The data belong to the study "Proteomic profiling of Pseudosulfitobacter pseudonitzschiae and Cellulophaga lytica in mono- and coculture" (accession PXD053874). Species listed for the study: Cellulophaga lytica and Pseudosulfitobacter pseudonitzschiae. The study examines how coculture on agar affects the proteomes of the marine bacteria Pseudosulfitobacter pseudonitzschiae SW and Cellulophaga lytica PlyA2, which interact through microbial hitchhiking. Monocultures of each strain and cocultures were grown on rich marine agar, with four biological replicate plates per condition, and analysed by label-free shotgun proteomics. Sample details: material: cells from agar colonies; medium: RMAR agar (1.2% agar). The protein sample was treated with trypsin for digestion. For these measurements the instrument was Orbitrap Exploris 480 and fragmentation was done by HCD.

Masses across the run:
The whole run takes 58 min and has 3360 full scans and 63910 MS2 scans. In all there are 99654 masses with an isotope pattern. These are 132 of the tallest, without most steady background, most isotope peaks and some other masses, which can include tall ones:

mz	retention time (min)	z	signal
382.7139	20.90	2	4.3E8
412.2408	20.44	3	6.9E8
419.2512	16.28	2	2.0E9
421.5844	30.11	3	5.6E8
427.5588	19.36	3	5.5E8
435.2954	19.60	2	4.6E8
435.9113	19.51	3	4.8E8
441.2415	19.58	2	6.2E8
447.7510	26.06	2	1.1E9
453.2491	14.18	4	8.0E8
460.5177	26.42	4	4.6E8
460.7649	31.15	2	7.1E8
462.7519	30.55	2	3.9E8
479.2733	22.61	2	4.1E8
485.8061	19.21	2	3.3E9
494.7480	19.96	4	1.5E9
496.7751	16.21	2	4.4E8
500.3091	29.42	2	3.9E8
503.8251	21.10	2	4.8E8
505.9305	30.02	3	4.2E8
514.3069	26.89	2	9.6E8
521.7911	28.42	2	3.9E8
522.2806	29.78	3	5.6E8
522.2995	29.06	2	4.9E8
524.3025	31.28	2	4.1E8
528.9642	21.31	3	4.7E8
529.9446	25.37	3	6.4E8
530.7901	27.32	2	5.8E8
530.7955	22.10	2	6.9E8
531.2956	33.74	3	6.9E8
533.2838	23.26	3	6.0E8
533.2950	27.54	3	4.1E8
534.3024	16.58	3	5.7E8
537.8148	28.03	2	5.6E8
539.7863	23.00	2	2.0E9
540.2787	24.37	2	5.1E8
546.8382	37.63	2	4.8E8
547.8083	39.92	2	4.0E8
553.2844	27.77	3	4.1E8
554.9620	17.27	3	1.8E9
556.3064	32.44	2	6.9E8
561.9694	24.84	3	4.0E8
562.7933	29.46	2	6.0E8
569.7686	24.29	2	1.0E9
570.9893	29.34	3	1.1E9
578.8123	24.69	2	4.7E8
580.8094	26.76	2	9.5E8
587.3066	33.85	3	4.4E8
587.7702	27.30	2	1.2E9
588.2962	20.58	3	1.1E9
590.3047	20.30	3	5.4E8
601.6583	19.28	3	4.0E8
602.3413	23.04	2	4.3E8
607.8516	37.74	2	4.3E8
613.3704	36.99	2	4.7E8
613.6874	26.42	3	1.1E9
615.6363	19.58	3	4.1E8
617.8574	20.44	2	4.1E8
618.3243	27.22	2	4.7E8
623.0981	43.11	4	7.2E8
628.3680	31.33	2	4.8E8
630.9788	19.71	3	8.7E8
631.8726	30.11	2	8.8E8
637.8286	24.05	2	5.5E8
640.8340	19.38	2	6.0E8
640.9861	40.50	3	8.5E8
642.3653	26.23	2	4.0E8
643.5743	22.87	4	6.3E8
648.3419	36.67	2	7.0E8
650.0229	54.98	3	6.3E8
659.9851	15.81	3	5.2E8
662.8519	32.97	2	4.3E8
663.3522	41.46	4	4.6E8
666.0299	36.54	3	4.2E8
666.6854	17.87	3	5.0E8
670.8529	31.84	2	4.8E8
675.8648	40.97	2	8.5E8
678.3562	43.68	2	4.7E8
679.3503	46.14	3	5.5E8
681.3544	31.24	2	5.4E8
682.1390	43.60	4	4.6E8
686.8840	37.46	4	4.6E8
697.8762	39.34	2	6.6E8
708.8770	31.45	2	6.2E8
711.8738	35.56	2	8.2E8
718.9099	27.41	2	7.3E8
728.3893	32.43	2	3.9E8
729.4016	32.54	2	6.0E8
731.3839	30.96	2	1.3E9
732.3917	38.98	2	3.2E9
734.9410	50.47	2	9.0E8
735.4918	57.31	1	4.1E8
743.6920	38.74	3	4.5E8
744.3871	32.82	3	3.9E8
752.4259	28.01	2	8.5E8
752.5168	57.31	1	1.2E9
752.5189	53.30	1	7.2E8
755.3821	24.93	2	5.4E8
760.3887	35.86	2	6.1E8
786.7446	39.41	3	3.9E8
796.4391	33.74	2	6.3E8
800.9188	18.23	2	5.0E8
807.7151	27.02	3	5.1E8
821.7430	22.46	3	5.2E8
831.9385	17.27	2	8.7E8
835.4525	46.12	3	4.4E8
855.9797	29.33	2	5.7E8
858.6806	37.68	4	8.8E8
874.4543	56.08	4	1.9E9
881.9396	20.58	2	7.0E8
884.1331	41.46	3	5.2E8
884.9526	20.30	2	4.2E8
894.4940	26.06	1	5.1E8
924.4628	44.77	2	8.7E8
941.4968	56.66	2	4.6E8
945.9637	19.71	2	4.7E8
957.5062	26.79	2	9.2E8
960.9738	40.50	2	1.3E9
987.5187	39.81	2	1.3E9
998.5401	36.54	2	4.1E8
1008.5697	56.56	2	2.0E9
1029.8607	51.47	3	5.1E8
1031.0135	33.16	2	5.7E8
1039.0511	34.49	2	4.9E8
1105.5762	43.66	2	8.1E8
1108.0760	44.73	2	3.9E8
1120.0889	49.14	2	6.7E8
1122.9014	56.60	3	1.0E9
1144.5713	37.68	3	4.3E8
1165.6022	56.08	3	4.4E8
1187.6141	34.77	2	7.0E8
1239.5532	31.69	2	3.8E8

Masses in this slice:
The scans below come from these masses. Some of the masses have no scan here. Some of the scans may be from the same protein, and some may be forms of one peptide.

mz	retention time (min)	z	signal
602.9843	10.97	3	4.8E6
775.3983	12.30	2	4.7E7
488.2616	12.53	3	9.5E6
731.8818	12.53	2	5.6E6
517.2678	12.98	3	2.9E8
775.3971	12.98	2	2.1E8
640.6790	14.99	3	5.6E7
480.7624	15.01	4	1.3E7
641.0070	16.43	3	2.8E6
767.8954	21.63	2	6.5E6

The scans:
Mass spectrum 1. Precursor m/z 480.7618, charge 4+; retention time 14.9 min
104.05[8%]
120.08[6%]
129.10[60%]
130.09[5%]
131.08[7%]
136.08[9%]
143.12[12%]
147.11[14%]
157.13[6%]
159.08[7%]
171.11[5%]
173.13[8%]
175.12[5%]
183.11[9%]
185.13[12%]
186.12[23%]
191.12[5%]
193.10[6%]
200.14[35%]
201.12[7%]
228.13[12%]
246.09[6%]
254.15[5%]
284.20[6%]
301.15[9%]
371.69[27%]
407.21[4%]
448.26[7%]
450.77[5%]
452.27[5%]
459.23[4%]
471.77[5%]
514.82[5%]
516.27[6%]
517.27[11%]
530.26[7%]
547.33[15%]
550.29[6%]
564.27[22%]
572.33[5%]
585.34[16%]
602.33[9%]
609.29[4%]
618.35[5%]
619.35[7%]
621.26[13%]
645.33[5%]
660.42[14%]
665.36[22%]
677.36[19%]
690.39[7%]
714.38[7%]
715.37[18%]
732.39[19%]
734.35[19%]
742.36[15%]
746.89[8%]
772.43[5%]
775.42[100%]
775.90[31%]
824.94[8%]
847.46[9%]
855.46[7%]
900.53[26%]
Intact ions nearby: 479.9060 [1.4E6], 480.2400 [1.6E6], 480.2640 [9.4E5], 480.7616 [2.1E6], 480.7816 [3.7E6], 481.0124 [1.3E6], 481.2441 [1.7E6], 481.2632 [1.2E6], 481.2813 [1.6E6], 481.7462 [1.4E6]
Matched peaks: [(175.12, "y1"), (619.35, "y5"), (690.39, "y6"), (900.53, "y8"), (450.77, "y8²⁺"), (514.82, "y9²⁺"), (572.33, "y10²⁺"), (665.36, "y12²⁺"), (746.89, "y13²⁺"), (517.27, "y14³⁺"), (824.94, "y15²⁺"), (550.29, "y15³⁺"), (201.12, "b2"), (602.33, "y5-NH3"), (183.11, "b2-H2O"), (254.15, "b3-H2O"), (173.13, "a2"), (136.08, "immonium Y")]
Proposed peptides:
1. LSAVGYGEDKPIATNKTR 0.99
From: OmpA/MotB domain protein (Celly_1243, F0RGP2)

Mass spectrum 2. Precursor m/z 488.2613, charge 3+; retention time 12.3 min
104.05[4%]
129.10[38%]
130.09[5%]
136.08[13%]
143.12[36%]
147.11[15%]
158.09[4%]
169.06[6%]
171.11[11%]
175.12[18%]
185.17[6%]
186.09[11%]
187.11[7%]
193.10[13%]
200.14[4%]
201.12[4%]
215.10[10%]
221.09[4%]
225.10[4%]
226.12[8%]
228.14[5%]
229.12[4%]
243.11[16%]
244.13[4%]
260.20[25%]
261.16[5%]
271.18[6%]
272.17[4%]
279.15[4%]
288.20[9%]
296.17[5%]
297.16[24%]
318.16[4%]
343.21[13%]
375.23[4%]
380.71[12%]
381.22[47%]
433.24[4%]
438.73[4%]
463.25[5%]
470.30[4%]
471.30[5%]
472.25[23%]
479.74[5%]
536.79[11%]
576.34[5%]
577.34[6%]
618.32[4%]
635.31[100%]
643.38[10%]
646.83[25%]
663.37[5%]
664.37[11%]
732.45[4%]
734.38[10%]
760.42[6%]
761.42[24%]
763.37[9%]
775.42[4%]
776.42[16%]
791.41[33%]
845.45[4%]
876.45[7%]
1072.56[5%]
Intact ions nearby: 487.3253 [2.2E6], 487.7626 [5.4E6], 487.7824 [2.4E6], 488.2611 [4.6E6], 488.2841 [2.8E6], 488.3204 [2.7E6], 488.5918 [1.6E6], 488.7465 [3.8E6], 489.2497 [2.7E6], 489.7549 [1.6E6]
Matched peaks: [(147.11, "y1"), (261.16, "y2"), (433.24, "y4"), (643.38, "y6"), (1072.56, "y10"), (536.79, "y10²⁺"), (618.32, "y11²⁺"), (646.83, "y12²⁺"), (171.11, "b2"), (228.14, "b3"), (129.10, "y1-H2O"), (130.09, "y1-NH3"), (244.13, "y2-NH3"), (143.12, "a2"), (200.14, "a3"), (136.08, "immonium Y")]
Proposed peptides:
1. AVGYGEDKPIATNK 0.90
From: OmpA/MotB domain protein (Celly_1243, F0RGP2)

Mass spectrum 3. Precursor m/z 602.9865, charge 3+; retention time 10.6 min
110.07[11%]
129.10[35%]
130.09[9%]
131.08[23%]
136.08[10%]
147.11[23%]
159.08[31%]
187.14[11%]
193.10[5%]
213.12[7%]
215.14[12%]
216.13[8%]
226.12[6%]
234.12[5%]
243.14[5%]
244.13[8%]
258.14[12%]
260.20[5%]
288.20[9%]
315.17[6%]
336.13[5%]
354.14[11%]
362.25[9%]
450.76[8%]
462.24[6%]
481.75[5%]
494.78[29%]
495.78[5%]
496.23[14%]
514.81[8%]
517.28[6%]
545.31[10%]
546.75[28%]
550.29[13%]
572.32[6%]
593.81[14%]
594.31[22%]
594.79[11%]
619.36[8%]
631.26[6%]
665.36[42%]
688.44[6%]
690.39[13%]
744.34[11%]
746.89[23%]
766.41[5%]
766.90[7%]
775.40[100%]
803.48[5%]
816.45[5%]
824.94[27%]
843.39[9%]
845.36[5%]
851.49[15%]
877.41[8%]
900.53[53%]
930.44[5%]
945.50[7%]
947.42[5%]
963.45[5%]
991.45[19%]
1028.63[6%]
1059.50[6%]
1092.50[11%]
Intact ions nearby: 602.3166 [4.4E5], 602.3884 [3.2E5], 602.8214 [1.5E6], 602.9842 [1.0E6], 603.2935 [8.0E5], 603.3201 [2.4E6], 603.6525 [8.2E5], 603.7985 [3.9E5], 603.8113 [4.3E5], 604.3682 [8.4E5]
Compared with scan 1, the neutral mass is about 113.08 Da lighter. The peaks in common include that scan's y8²⁺, y9²⁺, y10²⁺, y12²⁺, y13²⁺, y14³⁺, y15²⁺ and y15³⁺.
Matched peaks: [(619.36, "y5"), (690.39, "y6"), (803.48, "y7"), (900.53, "y8"), (450.76, "y8²⁺"), (1028.63, "y9"), (514.81, "y9²⁺"), (572.32, "y10²⁺"), (665.36, "y12²⁺"), (746.89, "y13²⁺"), (775.40, "y14²⁺"), (517.28, "y14³⁺"), (824.94, "y15²⁺"), (550.29, "y15³⁺"), (159.08, "b2"), (258.14, "b3"), (315.17, "b4"), (594.79, "b12²⁺"), (766.41, "y14-H2O²⁺"), (766.90, "y14-NH3²⁺"), (131.08, "a2"), (216.13, "int(DK-CO)"), (244.13, "int(DK)"), (136.08, "immonium Y")]
Proposed peptides:
1. SAVGYGEDKPIATNKTR 0.99
From: OmpA/MotB domain protein (Celly_1243, F0RGP2)

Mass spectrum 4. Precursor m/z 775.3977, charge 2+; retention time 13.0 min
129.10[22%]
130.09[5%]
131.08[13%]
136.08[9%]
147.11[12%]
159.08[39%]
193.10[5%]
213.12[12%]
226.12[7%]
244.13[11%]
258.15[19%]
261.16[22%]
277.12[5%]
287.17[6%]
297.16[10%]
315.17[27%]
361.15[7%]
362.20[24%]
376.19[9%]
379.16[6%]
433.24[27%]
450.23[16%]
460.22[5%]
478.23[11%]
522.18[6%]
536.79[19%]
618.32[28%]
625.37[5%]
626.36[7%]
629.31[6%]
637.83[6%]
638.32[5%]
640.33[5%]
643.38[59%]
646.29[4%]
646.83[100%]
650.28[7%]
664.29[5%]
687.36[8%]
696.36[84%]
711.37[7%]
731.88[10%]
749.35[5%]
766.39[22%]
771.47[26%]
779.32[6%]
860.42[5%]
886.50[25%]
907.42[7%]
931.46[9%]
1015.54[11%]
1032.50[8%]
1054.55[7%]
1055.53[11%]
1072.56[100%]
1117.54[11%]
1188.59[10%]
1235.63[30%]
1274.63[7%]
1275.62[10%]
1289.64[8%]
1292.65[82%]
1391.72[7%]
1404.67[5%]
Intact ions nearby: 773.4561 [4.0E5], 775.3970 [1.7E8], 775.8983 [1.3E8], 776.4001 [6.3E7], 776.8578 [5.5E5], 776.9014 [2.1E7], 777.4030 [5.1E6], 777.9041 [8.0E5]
Against scan 2, the neutral mass is about 87.02 Da heavier. Shared peaks include that scan's y1, y2, y4, y6, y10, y10²⁺, y11²⁺ and y12²⁺.
Matched peaks: [(147.11, "y1"), (261.16, "y2"), (362.20, "y3"), (433.24, "y4"), (643.38, "y6"), (771.47, "y7"), (886.50, "y8"), (1015.54, "y9"), (1072.56, "y10"), (536.79, "y10²⁺"), (1235.63, "y11"), (618.32, "y11²⁺"), (1292.65, "y12"), (646.83, "y12²⁺"), (1391.72, "y13"), (696.36, "y13²⁺"), (731.88, "y14²⁺"), (159.08, "b2"), (258.15, "b3"), (315.17, "b4"), (478.23, "b5"), (664.29, "b7"), (779.32, "b8"), (907.42, "b9"), (1188.59, "b12"), (1289.64, "b13"), (129.10, "y1-H2O"), (130.09, "y1-NH3"), (244.13, "y2-NH3"), (625.37, "y6-H2O"), (626.36, "y6-NH3"), (1054.55, "y10-H2O"), (1055.53, "y10-NH3"), (1274.63, "y12-H2O"), (1275.62, "y12-NH3"), (637.83, "y12-H2O²⁺"), (638.32, "y12-NH3²⁺"), (687.36, "y13-H2O²⁺"), (297.16, "b4-H2O"), (460.22, "b5-H2O"), (646.29, "b7-H2O"), (131.08, "a2"), (287.17, "a4"), (450.23, "a5"), (766.39, "prec-H2O²⁺"), (136.08, "immonium Y")]
Proposed peptides:
1. SAVGYGEDKPIATNK 0.99
From: OmpA/MotB domain protein (Celly_1243, F0RGP2)

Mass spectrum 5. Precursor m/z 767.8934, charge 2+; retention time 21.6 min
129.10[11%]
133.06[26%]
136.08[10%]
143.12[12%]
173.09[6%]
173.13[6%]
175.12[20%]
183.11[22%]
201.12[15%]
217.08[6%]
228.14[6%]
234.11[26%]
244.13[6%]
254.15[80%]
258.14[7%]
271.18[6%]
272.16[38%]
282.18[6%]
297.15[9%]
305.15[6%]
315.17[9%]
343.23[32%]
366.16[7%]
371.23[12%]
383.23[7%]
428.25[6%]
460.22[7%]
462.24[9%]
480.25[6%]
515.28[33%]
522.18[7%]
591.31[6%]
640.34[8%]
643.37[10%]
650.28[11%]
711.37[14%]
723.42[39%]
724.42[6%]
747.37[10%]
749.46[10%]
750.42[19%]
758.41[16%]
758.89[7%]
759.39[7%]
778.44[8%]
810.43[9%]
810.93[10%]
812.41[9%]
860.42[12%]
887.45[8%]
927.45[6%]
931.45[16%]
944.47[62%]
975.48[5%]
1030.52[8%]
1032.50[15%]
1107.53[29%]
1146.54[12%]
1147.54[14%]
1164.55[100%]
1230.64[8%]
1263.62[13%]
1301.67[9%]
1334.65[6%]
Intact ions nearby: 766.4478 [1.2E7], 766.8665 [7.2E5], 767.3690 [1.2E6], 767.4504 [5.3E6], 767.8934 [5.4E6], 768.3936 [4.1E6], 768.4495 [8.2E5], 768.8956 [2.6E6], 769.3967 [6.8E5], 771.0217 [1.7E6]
Compared with scan 1, the neutral mass is about 385.25 Da lighter. The peaks in common include scan 1's b2. Moved by the same mass: scan 1's y5 to 234.11 (y2 here), y6 to 305.15 (y3 here), y8 to 515.28 (y5 here).
Matched peaks: [(133.06, "y1"), (234.11, "y2"), (305.15, "y3"), (515.28, "y5"), (643.37, "y6"), (758.41, "y7"), (887.45, "y8"), (944.47, "y9"), (1107.53, "y10"), (1164.55, "y11"), (1263.62, "y12"), (1334.65, "y13"), (201.12, "b2"), (272.16, "b3"), (371.23, "b4"), (428.25, "b5"), (591.31, "b6"), (1230.64, "b12"), (1301.67, "b13"), (217.08, "y2-NH3"), (927.45, "y9-NH3"), (1146.54, "y11-H2O"), (1147.54, "y11-NH3"), (183.11, "b2-H2O"), (254.15, "b3-H2O"), (173.13, "a2"), (343.23, "a4"), (758.89, "prec-H2O²⁺"), (173.09, "int(AT)"), (228.14, "int(AVG)"), (244.13, "int(DK)"), (258.14, "int(SAV)"), (282.18, "int(PIA)"), (315.17, "int(SAVG)"), (383.23, "int(PIAT)"), (136.08, "immonium Y"), (759.39, "prec-H2O²⁺ 13C")]
Proposed peptides:
1. LSAVGYGEDKPIATN 0.99
From: OmpA/MotB domain protein (Celly_1243, F0RGP2)

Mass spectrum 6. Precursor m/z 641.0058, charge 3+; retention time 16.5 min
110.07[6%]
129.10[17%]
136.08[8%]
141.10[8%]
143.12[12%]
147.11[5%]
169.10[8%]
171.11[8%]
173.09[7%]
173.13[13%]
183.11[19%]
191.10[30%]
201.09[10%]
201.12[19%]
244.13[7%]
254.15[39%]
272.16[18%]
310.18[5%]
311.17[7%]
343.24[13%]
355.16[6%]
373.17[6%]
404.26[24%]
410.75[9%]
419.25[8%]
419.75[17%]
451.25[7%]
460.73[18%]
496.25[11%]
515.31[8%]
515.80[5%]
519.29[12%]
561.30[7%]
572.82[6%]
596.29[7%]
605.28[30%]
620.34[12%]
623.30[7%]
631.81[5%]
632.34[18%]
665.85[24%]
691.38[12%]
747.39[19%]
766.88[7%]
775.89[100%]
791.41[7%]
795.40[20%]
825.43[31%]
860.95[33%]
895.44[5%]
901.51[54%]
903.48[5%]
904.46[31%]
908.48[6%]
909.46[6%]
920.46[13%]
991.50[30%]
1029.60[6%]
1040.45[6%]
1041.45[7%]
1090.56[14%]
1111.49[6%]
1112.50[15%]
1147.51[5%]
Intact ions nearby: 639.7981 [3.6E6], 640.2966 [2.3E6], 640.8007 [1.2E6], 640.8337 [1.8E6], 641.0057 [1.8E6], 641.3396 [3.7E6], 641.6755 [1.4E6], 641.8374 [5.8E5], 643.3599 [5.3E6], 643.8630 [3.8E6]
Relative to scan 1, this peptide measures about 0.98 Da heavier. Recurring here: that scan's b2. Shifted by that mass, divided by the ion's charge: scan 1's y5 to 620.34, y6 to 691.38, y8 to 901.51, y8²⁺ to 451.25, y9²⁺ to 515.31.
Matched peaks: [(404.26, "y3"), (519.29, "y4"), (620.34, "y5"), (691.38, "y6"), (901.51, "y8"), (451.25, "y8²⁺"), (1029.60, "y9"), (515.31, "y9²⁺"), (572.82, "y10²⁺"), (665.85, "y12²⁺"), (747.39, "y13²⁺"), (775.89, "y14²⁺"), (825.43, "y15²⁺"), (860.95, "y16²⁺"), (904.46, "y17²⁺"), (201.12, "b2"), (272.16, "b3"), (766.88, "y14-H2O²⁺"), (183.11, "b2-H2O"), (254.15, "b3-H2O"), (173.13, "a2"), (143.12, "int(AV-CO)"), (171.11, "int(AV)"), (173.09, "int(AT)"), (244.13, "int(DK)"), (355.16, "int(EDK-H2O)"), (373.17, "int(EDK)"), (136.08, "immonium Y")]
Proposed peptides:
1. LSAVGYGEDKPIATN[Deamidated]KTR 0.99
From: OmpA/MotB domain protein (Celly_1243, F0RGP2)

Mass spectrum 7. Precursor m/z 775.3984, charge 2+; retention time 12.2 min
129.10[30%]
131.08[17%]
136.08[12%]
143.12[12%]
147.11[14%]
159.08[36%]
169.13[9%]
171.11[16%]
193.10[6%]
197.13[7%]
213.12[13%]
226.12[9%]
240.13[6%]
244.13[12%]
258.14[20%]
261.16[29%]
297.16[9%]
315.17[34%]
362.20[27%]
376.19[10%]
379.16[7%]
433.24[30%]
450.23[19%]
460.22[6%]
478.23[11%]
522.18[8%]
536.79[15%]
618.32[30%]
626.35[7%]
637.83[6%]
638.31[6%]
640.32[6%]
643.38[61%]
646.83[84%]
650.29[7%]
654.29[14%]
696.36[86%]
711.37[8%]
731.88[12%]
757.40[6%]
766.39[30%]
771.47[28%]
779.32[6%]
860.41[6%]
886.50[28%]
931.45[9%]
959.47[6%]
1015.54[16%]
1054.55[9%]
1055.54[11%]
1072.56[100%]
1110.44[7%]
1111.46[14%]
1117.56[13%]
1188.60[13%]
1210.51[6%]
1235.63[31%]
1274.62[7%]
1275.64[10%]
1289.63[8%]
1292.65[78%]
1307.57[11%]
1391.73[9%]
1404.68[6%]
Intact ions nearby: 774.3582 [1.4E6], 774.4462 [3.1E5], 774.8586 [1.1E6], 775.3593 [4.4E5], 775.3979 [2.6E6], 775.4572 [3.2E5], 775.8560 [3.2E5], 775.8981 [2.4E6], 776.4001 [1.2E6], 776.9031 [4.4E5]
Same precursor as scan 4. The peaks in common include scan 4's y10²⁺, y11, y11²⁺, y12, y12²⁺, y13, y13²⁺ and y14²⁺.
Matched peaks: [(147.11, "y1"), (261.16, "y2"), (362.20, "y3"), (433.24, "y4"), (643.38, "y6"), (771.47, "y7"), (886.50, "y8"), (1015.54, "y9"), (1072.56, "y10"), (536.79, "y10²⁺"), (1235.63, "y11"), (618.32, "y11²⁺"), (1292.65, "y12"), (646.83, "y12²⁺"), (1391.73, "y13"), (696.36, "y13²⁺"), (731.88, "y14²⁺"), (159.08, "b2"), (258.14, "b3"), (315.17, "b4"), (478.23, "b5"), (779.32, "b8"), (1117.56, "b11"), (1188.60, "b12"), (1289.63, "b13"), (129.10, "y1-H2O"), (244.13, "y2-NH3"), (626.35, "y6-NH3"), (1054.55, "y10-H2O"), (1055.54, "y10-NH3"), (637.83, "y12-H2O²⁺"), (638.31, "y12-NH3²⁺"), (240.13, "b3-H2O"), (297.16, "b4-H2O"), (460.22, "b5-H2O"), (131.08, "a2"), (450.23, "a5"), (766.39, "prec-H2O²⁺"), (143.12, "int(AV-CO)"), (171.11, "int(AV)"), (136.08, "immonium Y")]
Proposed peptides:
1. SAVGYGEDKPIATNK 0.99
From: OmpA/MotB domain protein (Celly_1243, F0RGP2)

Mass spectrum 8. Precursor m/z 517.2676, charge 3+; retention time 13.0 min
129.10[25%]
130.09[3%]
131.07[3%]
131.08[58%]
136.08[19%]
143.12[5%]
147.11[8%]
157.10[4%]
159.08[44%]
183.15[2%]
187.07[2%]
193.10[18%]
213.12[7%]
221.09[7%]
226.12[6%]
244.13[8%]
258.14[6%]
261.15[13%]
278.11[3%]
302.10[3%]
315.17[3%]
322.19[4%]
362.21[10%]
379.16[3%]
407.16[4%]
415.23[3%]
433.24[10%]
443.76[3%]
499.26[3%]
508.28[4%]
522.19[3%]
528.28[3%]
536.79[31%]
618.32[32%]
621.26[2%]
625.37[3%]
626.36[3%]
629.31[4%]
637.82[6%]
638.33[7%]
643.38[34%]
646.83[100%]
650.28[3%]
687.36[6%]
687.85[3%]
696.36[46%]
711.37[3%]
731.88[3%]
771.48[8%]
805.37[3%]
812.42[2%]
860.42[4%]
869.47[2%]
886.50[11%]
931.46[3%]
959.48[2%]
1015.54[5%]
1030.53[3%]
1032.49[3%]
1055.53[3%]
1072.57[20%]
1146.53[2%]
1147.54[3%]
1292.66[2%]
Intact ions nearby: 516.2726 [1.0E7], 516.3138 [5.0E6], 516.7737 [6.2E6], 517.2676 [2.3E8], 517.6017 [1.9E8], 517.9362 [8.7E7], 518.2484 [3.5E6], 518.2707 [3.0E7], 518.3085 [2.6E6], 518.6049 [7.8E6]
Same neutral mass as scan 4, at another charge and at about the same time. Recurring here: that scan's y9, y10, y10²⁺, y11²⁺, y12, y12²⁺, y13²⁺ and y14²⁺.
Matched peaks: [(147.11, "y1"), (261.15, "y2"), (131.08, "y2²⁺"), (362.21, "y3"), (433.24, "y4"), (643.38, "y6"), (322.19, "y6²⁺"), (771.48, "y7"), (886.50, "y8"), (443.76, "y8²⁺"), (1015.54, "y9"), (508.28, "y9²⁺"), (1072.57, "y10"), (536.79, "y10²⁺"), (618.32, "y11²⁺"), (1292.66, "y12"), (646.83, "y12²⁺"), (696.36, "y13²⁺"), (731.88, "y14²⁺"), (159.08, "b2"), (258.14, "b3"), (315.17, "b4"), (129.10, "y1-H2O"), (130.09, "y1-NH3"), (244.13, "y2-NH3"), (415.23, "y4-H2O"), (625.37, "y6-H2O"), (869.47, "y8-NH3"), (1055.53, "y10-NH3"), (637.82, "y12-H2O²⁺"), (687.36, "y13-H2O²⁺"), (687.85, "y13-NH3²⁺"), (157.10, "int(VG)"), (187.07, "int(GE)"), (193.10, "int(GY-CO)"), (221.09, "int(GY)"), (278.11, "int(GYG)"), (302.10, "int(GED)"), (407.16, "int(GYGE)"), (136.08, "immonium Y"), (638.33, "y12-H2O²⁺ 13C")]
Proposed peptides:
1. SAVGYGEDKPIATNK 0.99
From: OmpA/MotB domain protein (Celly_1243, F0RGP2)

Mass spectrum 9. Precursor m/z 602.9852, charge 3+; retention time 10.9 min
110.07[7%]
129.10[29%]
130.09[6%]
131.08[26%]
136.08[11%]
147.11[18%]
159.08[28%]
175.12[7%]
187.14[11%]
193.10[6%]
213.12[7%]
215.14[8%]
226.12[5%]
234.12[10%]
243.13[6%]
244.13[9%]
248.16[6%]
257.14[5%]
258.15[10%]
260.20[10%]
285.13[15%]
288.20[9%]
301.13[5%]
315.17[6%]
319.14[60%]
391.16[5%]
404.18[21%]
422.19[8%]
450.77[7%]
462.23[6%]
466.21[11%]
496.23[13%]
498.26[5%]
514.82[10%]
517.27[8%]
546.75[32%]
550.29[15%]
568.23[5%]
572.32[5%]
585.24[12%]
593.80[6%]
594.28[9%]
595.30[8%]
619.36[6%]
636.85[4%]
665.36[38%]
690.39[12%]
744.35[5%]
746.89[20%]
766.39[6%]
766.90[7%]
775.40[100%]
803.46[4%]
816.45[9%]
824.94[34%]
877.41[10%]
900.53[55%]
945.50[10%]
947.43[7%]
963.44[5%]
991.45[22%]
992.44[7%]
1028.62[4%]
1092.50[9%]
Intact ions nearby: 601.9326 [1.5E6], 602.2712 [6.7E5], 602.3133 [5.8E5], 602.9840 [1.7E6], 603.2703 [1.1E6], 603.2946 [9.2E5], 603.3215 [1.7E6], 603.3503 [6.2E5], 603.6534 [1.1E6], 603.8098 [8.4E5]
Same precursor as scan 3 and at about the same time. Recurring here: scan 3's y9²⁺, y10²⁺, y12²⁺, y13²⁺, y14²⁺, y14³⁺, y15²⁺ and y15³⁺.
Matched peaks: [(175.12, "y1"), (690.39, "y6"), (900.53, "y8"), (450.77, "y8²⁺"), (1028.62, "y9"), (514.82, "y9²⁺"), (572.32, "y10²⁺"), (636.85, "y11²⁺"), (665.36, "y12²⁺"), (746.89, "y13²⁺"), (775.40, "y14²⁺"), (517.27, "y14³⁺"), (824.94, "y15²⁺"), (550.29, "y15³⁺"), (159.08, "b2"), (258.15, "b3"), (315.17, "b4"), (766.39, "b15²⁺"), (131.08, "a2"), (244.13, "int(DK)"), (136.08, "immonium Y"), (766.90, "b15²⁺ 13C")]
Proposed peptides:
1. SAVGYGEDKPIATNKTR 0.99
From: OmpA/MotB domain protein (Celly_1243, F0RGP2)

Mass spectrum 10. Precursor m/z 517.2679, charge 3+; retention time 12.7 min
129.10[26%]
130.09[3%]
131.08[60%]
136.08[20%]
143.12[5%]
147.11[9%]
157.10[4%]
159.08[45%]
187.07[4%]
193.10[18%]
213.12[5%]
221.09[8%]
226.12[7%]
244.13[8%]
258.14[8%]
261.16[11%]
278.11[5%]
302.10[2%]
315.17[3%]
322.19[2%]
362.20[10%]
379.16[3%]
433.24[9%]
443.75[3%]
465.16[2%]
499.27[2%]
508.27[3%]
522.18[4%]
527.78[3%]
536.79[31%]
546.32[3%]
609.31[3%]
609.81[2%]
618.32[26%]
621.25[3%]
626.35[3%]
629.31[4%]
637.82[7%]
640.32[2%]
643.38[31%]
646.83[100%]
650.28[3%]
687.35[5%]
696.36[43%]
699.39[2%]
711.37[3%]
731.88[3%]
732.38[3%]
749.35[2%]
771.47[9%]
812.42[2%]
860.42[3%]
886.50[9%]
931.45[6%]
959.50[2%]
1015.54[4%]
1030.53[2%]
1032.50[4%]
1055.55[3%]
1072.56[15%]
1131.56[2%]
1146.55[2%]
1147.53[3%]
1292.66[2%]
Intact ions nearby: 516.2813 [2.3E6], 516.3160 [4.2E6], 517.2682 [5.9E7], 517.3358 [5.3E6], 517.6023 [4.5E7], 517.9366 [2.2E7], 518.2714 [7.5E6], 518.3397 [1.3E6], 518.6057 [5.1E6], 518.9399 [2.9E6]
The same neutral mass as scan 7, at another charge. Recurring here: scan 7's y8, y9, y10, y10²⁺, y11²⁺, y12²⁺, y13²⁺ and y14²⁺.
Matched peaks: [(147.11, "y1"), (261.16, "y2"), (131.08, "y2²⁺"), (362.20, "y3"), (433.24, "y4"), (546.32, "y5"), (643.38, "y6"), (322.19, "y6²⁺"), (771.47, "y7"), (886.50, "y8"), (443.75, "y8²⁺"), (1015.54, "y9"), (508.27, "y9²⁺"), (1072.56, "y10"), (536.79, "y10²⁺"), (618.32, "y11²⁺"), (646.83, "y12²⁺"), (696.36, "y13²⁺"), (731.88, "y14²⁺"), (159.08, "b2"), (258.14, "b3"), (315.17, "b4"), (129.10, "y1-H2O"), (130.09, "y1-NH3"), (244.13, "y2-NH3"), (626.35, "y6-NH3"), (499.27, "y9-H2O²⁺"), (1055.55, "y10-NH3"), (527.78, "y10-H2O²⁺"), (609.31, "y11-H2O²⁺"), (609.81, "y11-NH3²⁺"), (637.82, "y12-H2O²⁺"), (687.35, "y13-H2O²⁺"), (157.10, "int(VG)"), (187.07, "int(GE)"), (193.10, "int(GY-CO)"), (221.09, "int(GY)"), (278.11, "int(GYG)"), (302.10, "int(GED)"), (465.16, "int(YGED)"), (136.08, "immonium Y"), (732.38, "y14²⁺ 13C")]
Proposed peptides:
1. SAVGYGEDKPIATNK 0.99
From: OmpA/MotB domain protein (Celly_1243, F0RGP2)

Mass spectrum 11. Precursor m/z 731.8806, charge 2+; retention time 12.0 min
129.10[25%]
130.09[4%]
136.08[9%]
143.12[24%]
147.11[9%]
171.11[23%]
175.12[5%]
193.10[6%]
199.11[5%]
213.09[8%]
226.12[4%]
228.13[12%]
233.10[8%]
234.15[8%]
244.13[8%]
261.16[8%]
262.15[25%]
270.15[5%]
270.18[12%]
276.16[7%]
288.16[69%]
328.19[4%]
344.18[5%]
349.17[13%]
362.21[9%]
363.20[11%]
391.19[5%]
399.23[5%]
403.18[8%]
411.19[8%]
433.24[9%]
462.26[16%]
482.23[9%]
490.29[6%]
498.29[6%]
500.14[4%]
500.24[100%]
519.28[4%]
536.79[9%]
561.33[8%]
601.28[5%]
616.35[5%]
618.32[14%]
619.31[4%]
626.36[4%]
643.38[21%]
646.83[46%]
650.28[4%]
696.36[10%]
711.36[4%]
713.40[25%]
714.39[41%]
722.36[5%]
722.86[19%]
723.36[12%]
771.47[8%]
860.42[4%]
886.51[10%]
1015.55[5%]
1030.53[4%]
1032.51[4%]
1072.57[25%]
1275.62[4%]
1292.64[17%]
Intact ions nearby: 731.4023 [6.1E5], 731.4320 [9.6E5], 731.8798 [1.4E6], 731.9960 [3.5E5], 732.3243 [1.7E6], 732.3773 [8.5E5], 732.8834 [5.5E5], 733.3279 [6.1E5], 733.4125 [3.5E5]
The same neutral mass as scan 2, at another charge and at about the same time. The peaks in common include scan 2's y1, y2, y4, y6, y10, y10²⁺, y11²⁺ and y12²⁺.
Matched peaks: [(147.11, "y1"), (261.16, "y2"), (362.21, "y3"), (433.24, "y4"), (643.38, "y6"), (771.47, "y7"), (886.51, "y8"), (1015.55, "y9"), (1072.57, "y10"), (536.79, "y10²⁺"), (618.32, "y11²⁺"), (1292.64, "y12"), (646.83, "y12²⁺"), (696.36, "y13²⁺"), (171.11, "b2"), (228.13, "b3"), (1030.53, "b10"), (129.10, "y1-H2O"), (130.09, "y1-NH3"), (244.13, "y2-NH3"), (626.36, "y6-NH3"), (1275.62, "y12-NH3"), (143.12, "a2"), (136.08, "immonium Y")]
Proposed peptides:
1. AVGYGEDKPIATNK 0.99
From: OmpA/MotB domain protein (Celly_1243, F0RGP2)

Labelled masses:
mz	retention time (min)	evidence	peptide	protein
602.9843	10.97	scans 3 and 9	SAVGYGEDKPIATNKTR	OmpA/MotB domain protein (F0RGP2)
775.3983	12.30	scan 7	SAVGYGEDKPIATNK	OmpA/MotB domain protein (F0RGP2)
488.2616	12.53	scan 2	AVGYGEDKPIATNK	OmpA/MotB domain protein (F0RGP2)
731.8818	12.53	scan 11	AVGYGEDKPIATNK	OmpA/MotB domain protein (F0RGP2)
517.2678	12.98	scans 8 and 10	SAVGYGEDKPIATNK	OmpA/MotB domain protein (F0RGP2)
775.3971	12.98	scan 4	SAVGYGEDKPIATNK	OmpA/MotB domain protein (F0RGP2)
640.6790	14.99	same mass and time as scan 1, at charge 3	LSAVGYGEDKPIATNKTR	OmpA/MotB domain protein (F0RGP2)
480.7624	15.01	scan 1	LSAVGYGEDKPIATNKTR	OmpA/MotB domain protein (F0RGP2)
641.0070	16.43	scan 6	LSAVGYGEDKPIATN[Deamidated]KTR	OmpA/MotB domain protein (F0RGP2)
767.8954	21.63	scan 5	LSAVGYGEDKPIATN	OmpA/MotB domain protein (F0RGP2)

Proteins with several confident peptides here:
- Scans 1, 2, 3, 4, 5, 6, 7, 8, 9, 10 and 11: 5 peptides of OmpA/MotB domain protein (Celly_1243, F0RGP2). These scans cover residues 420-437 of its 452 residues.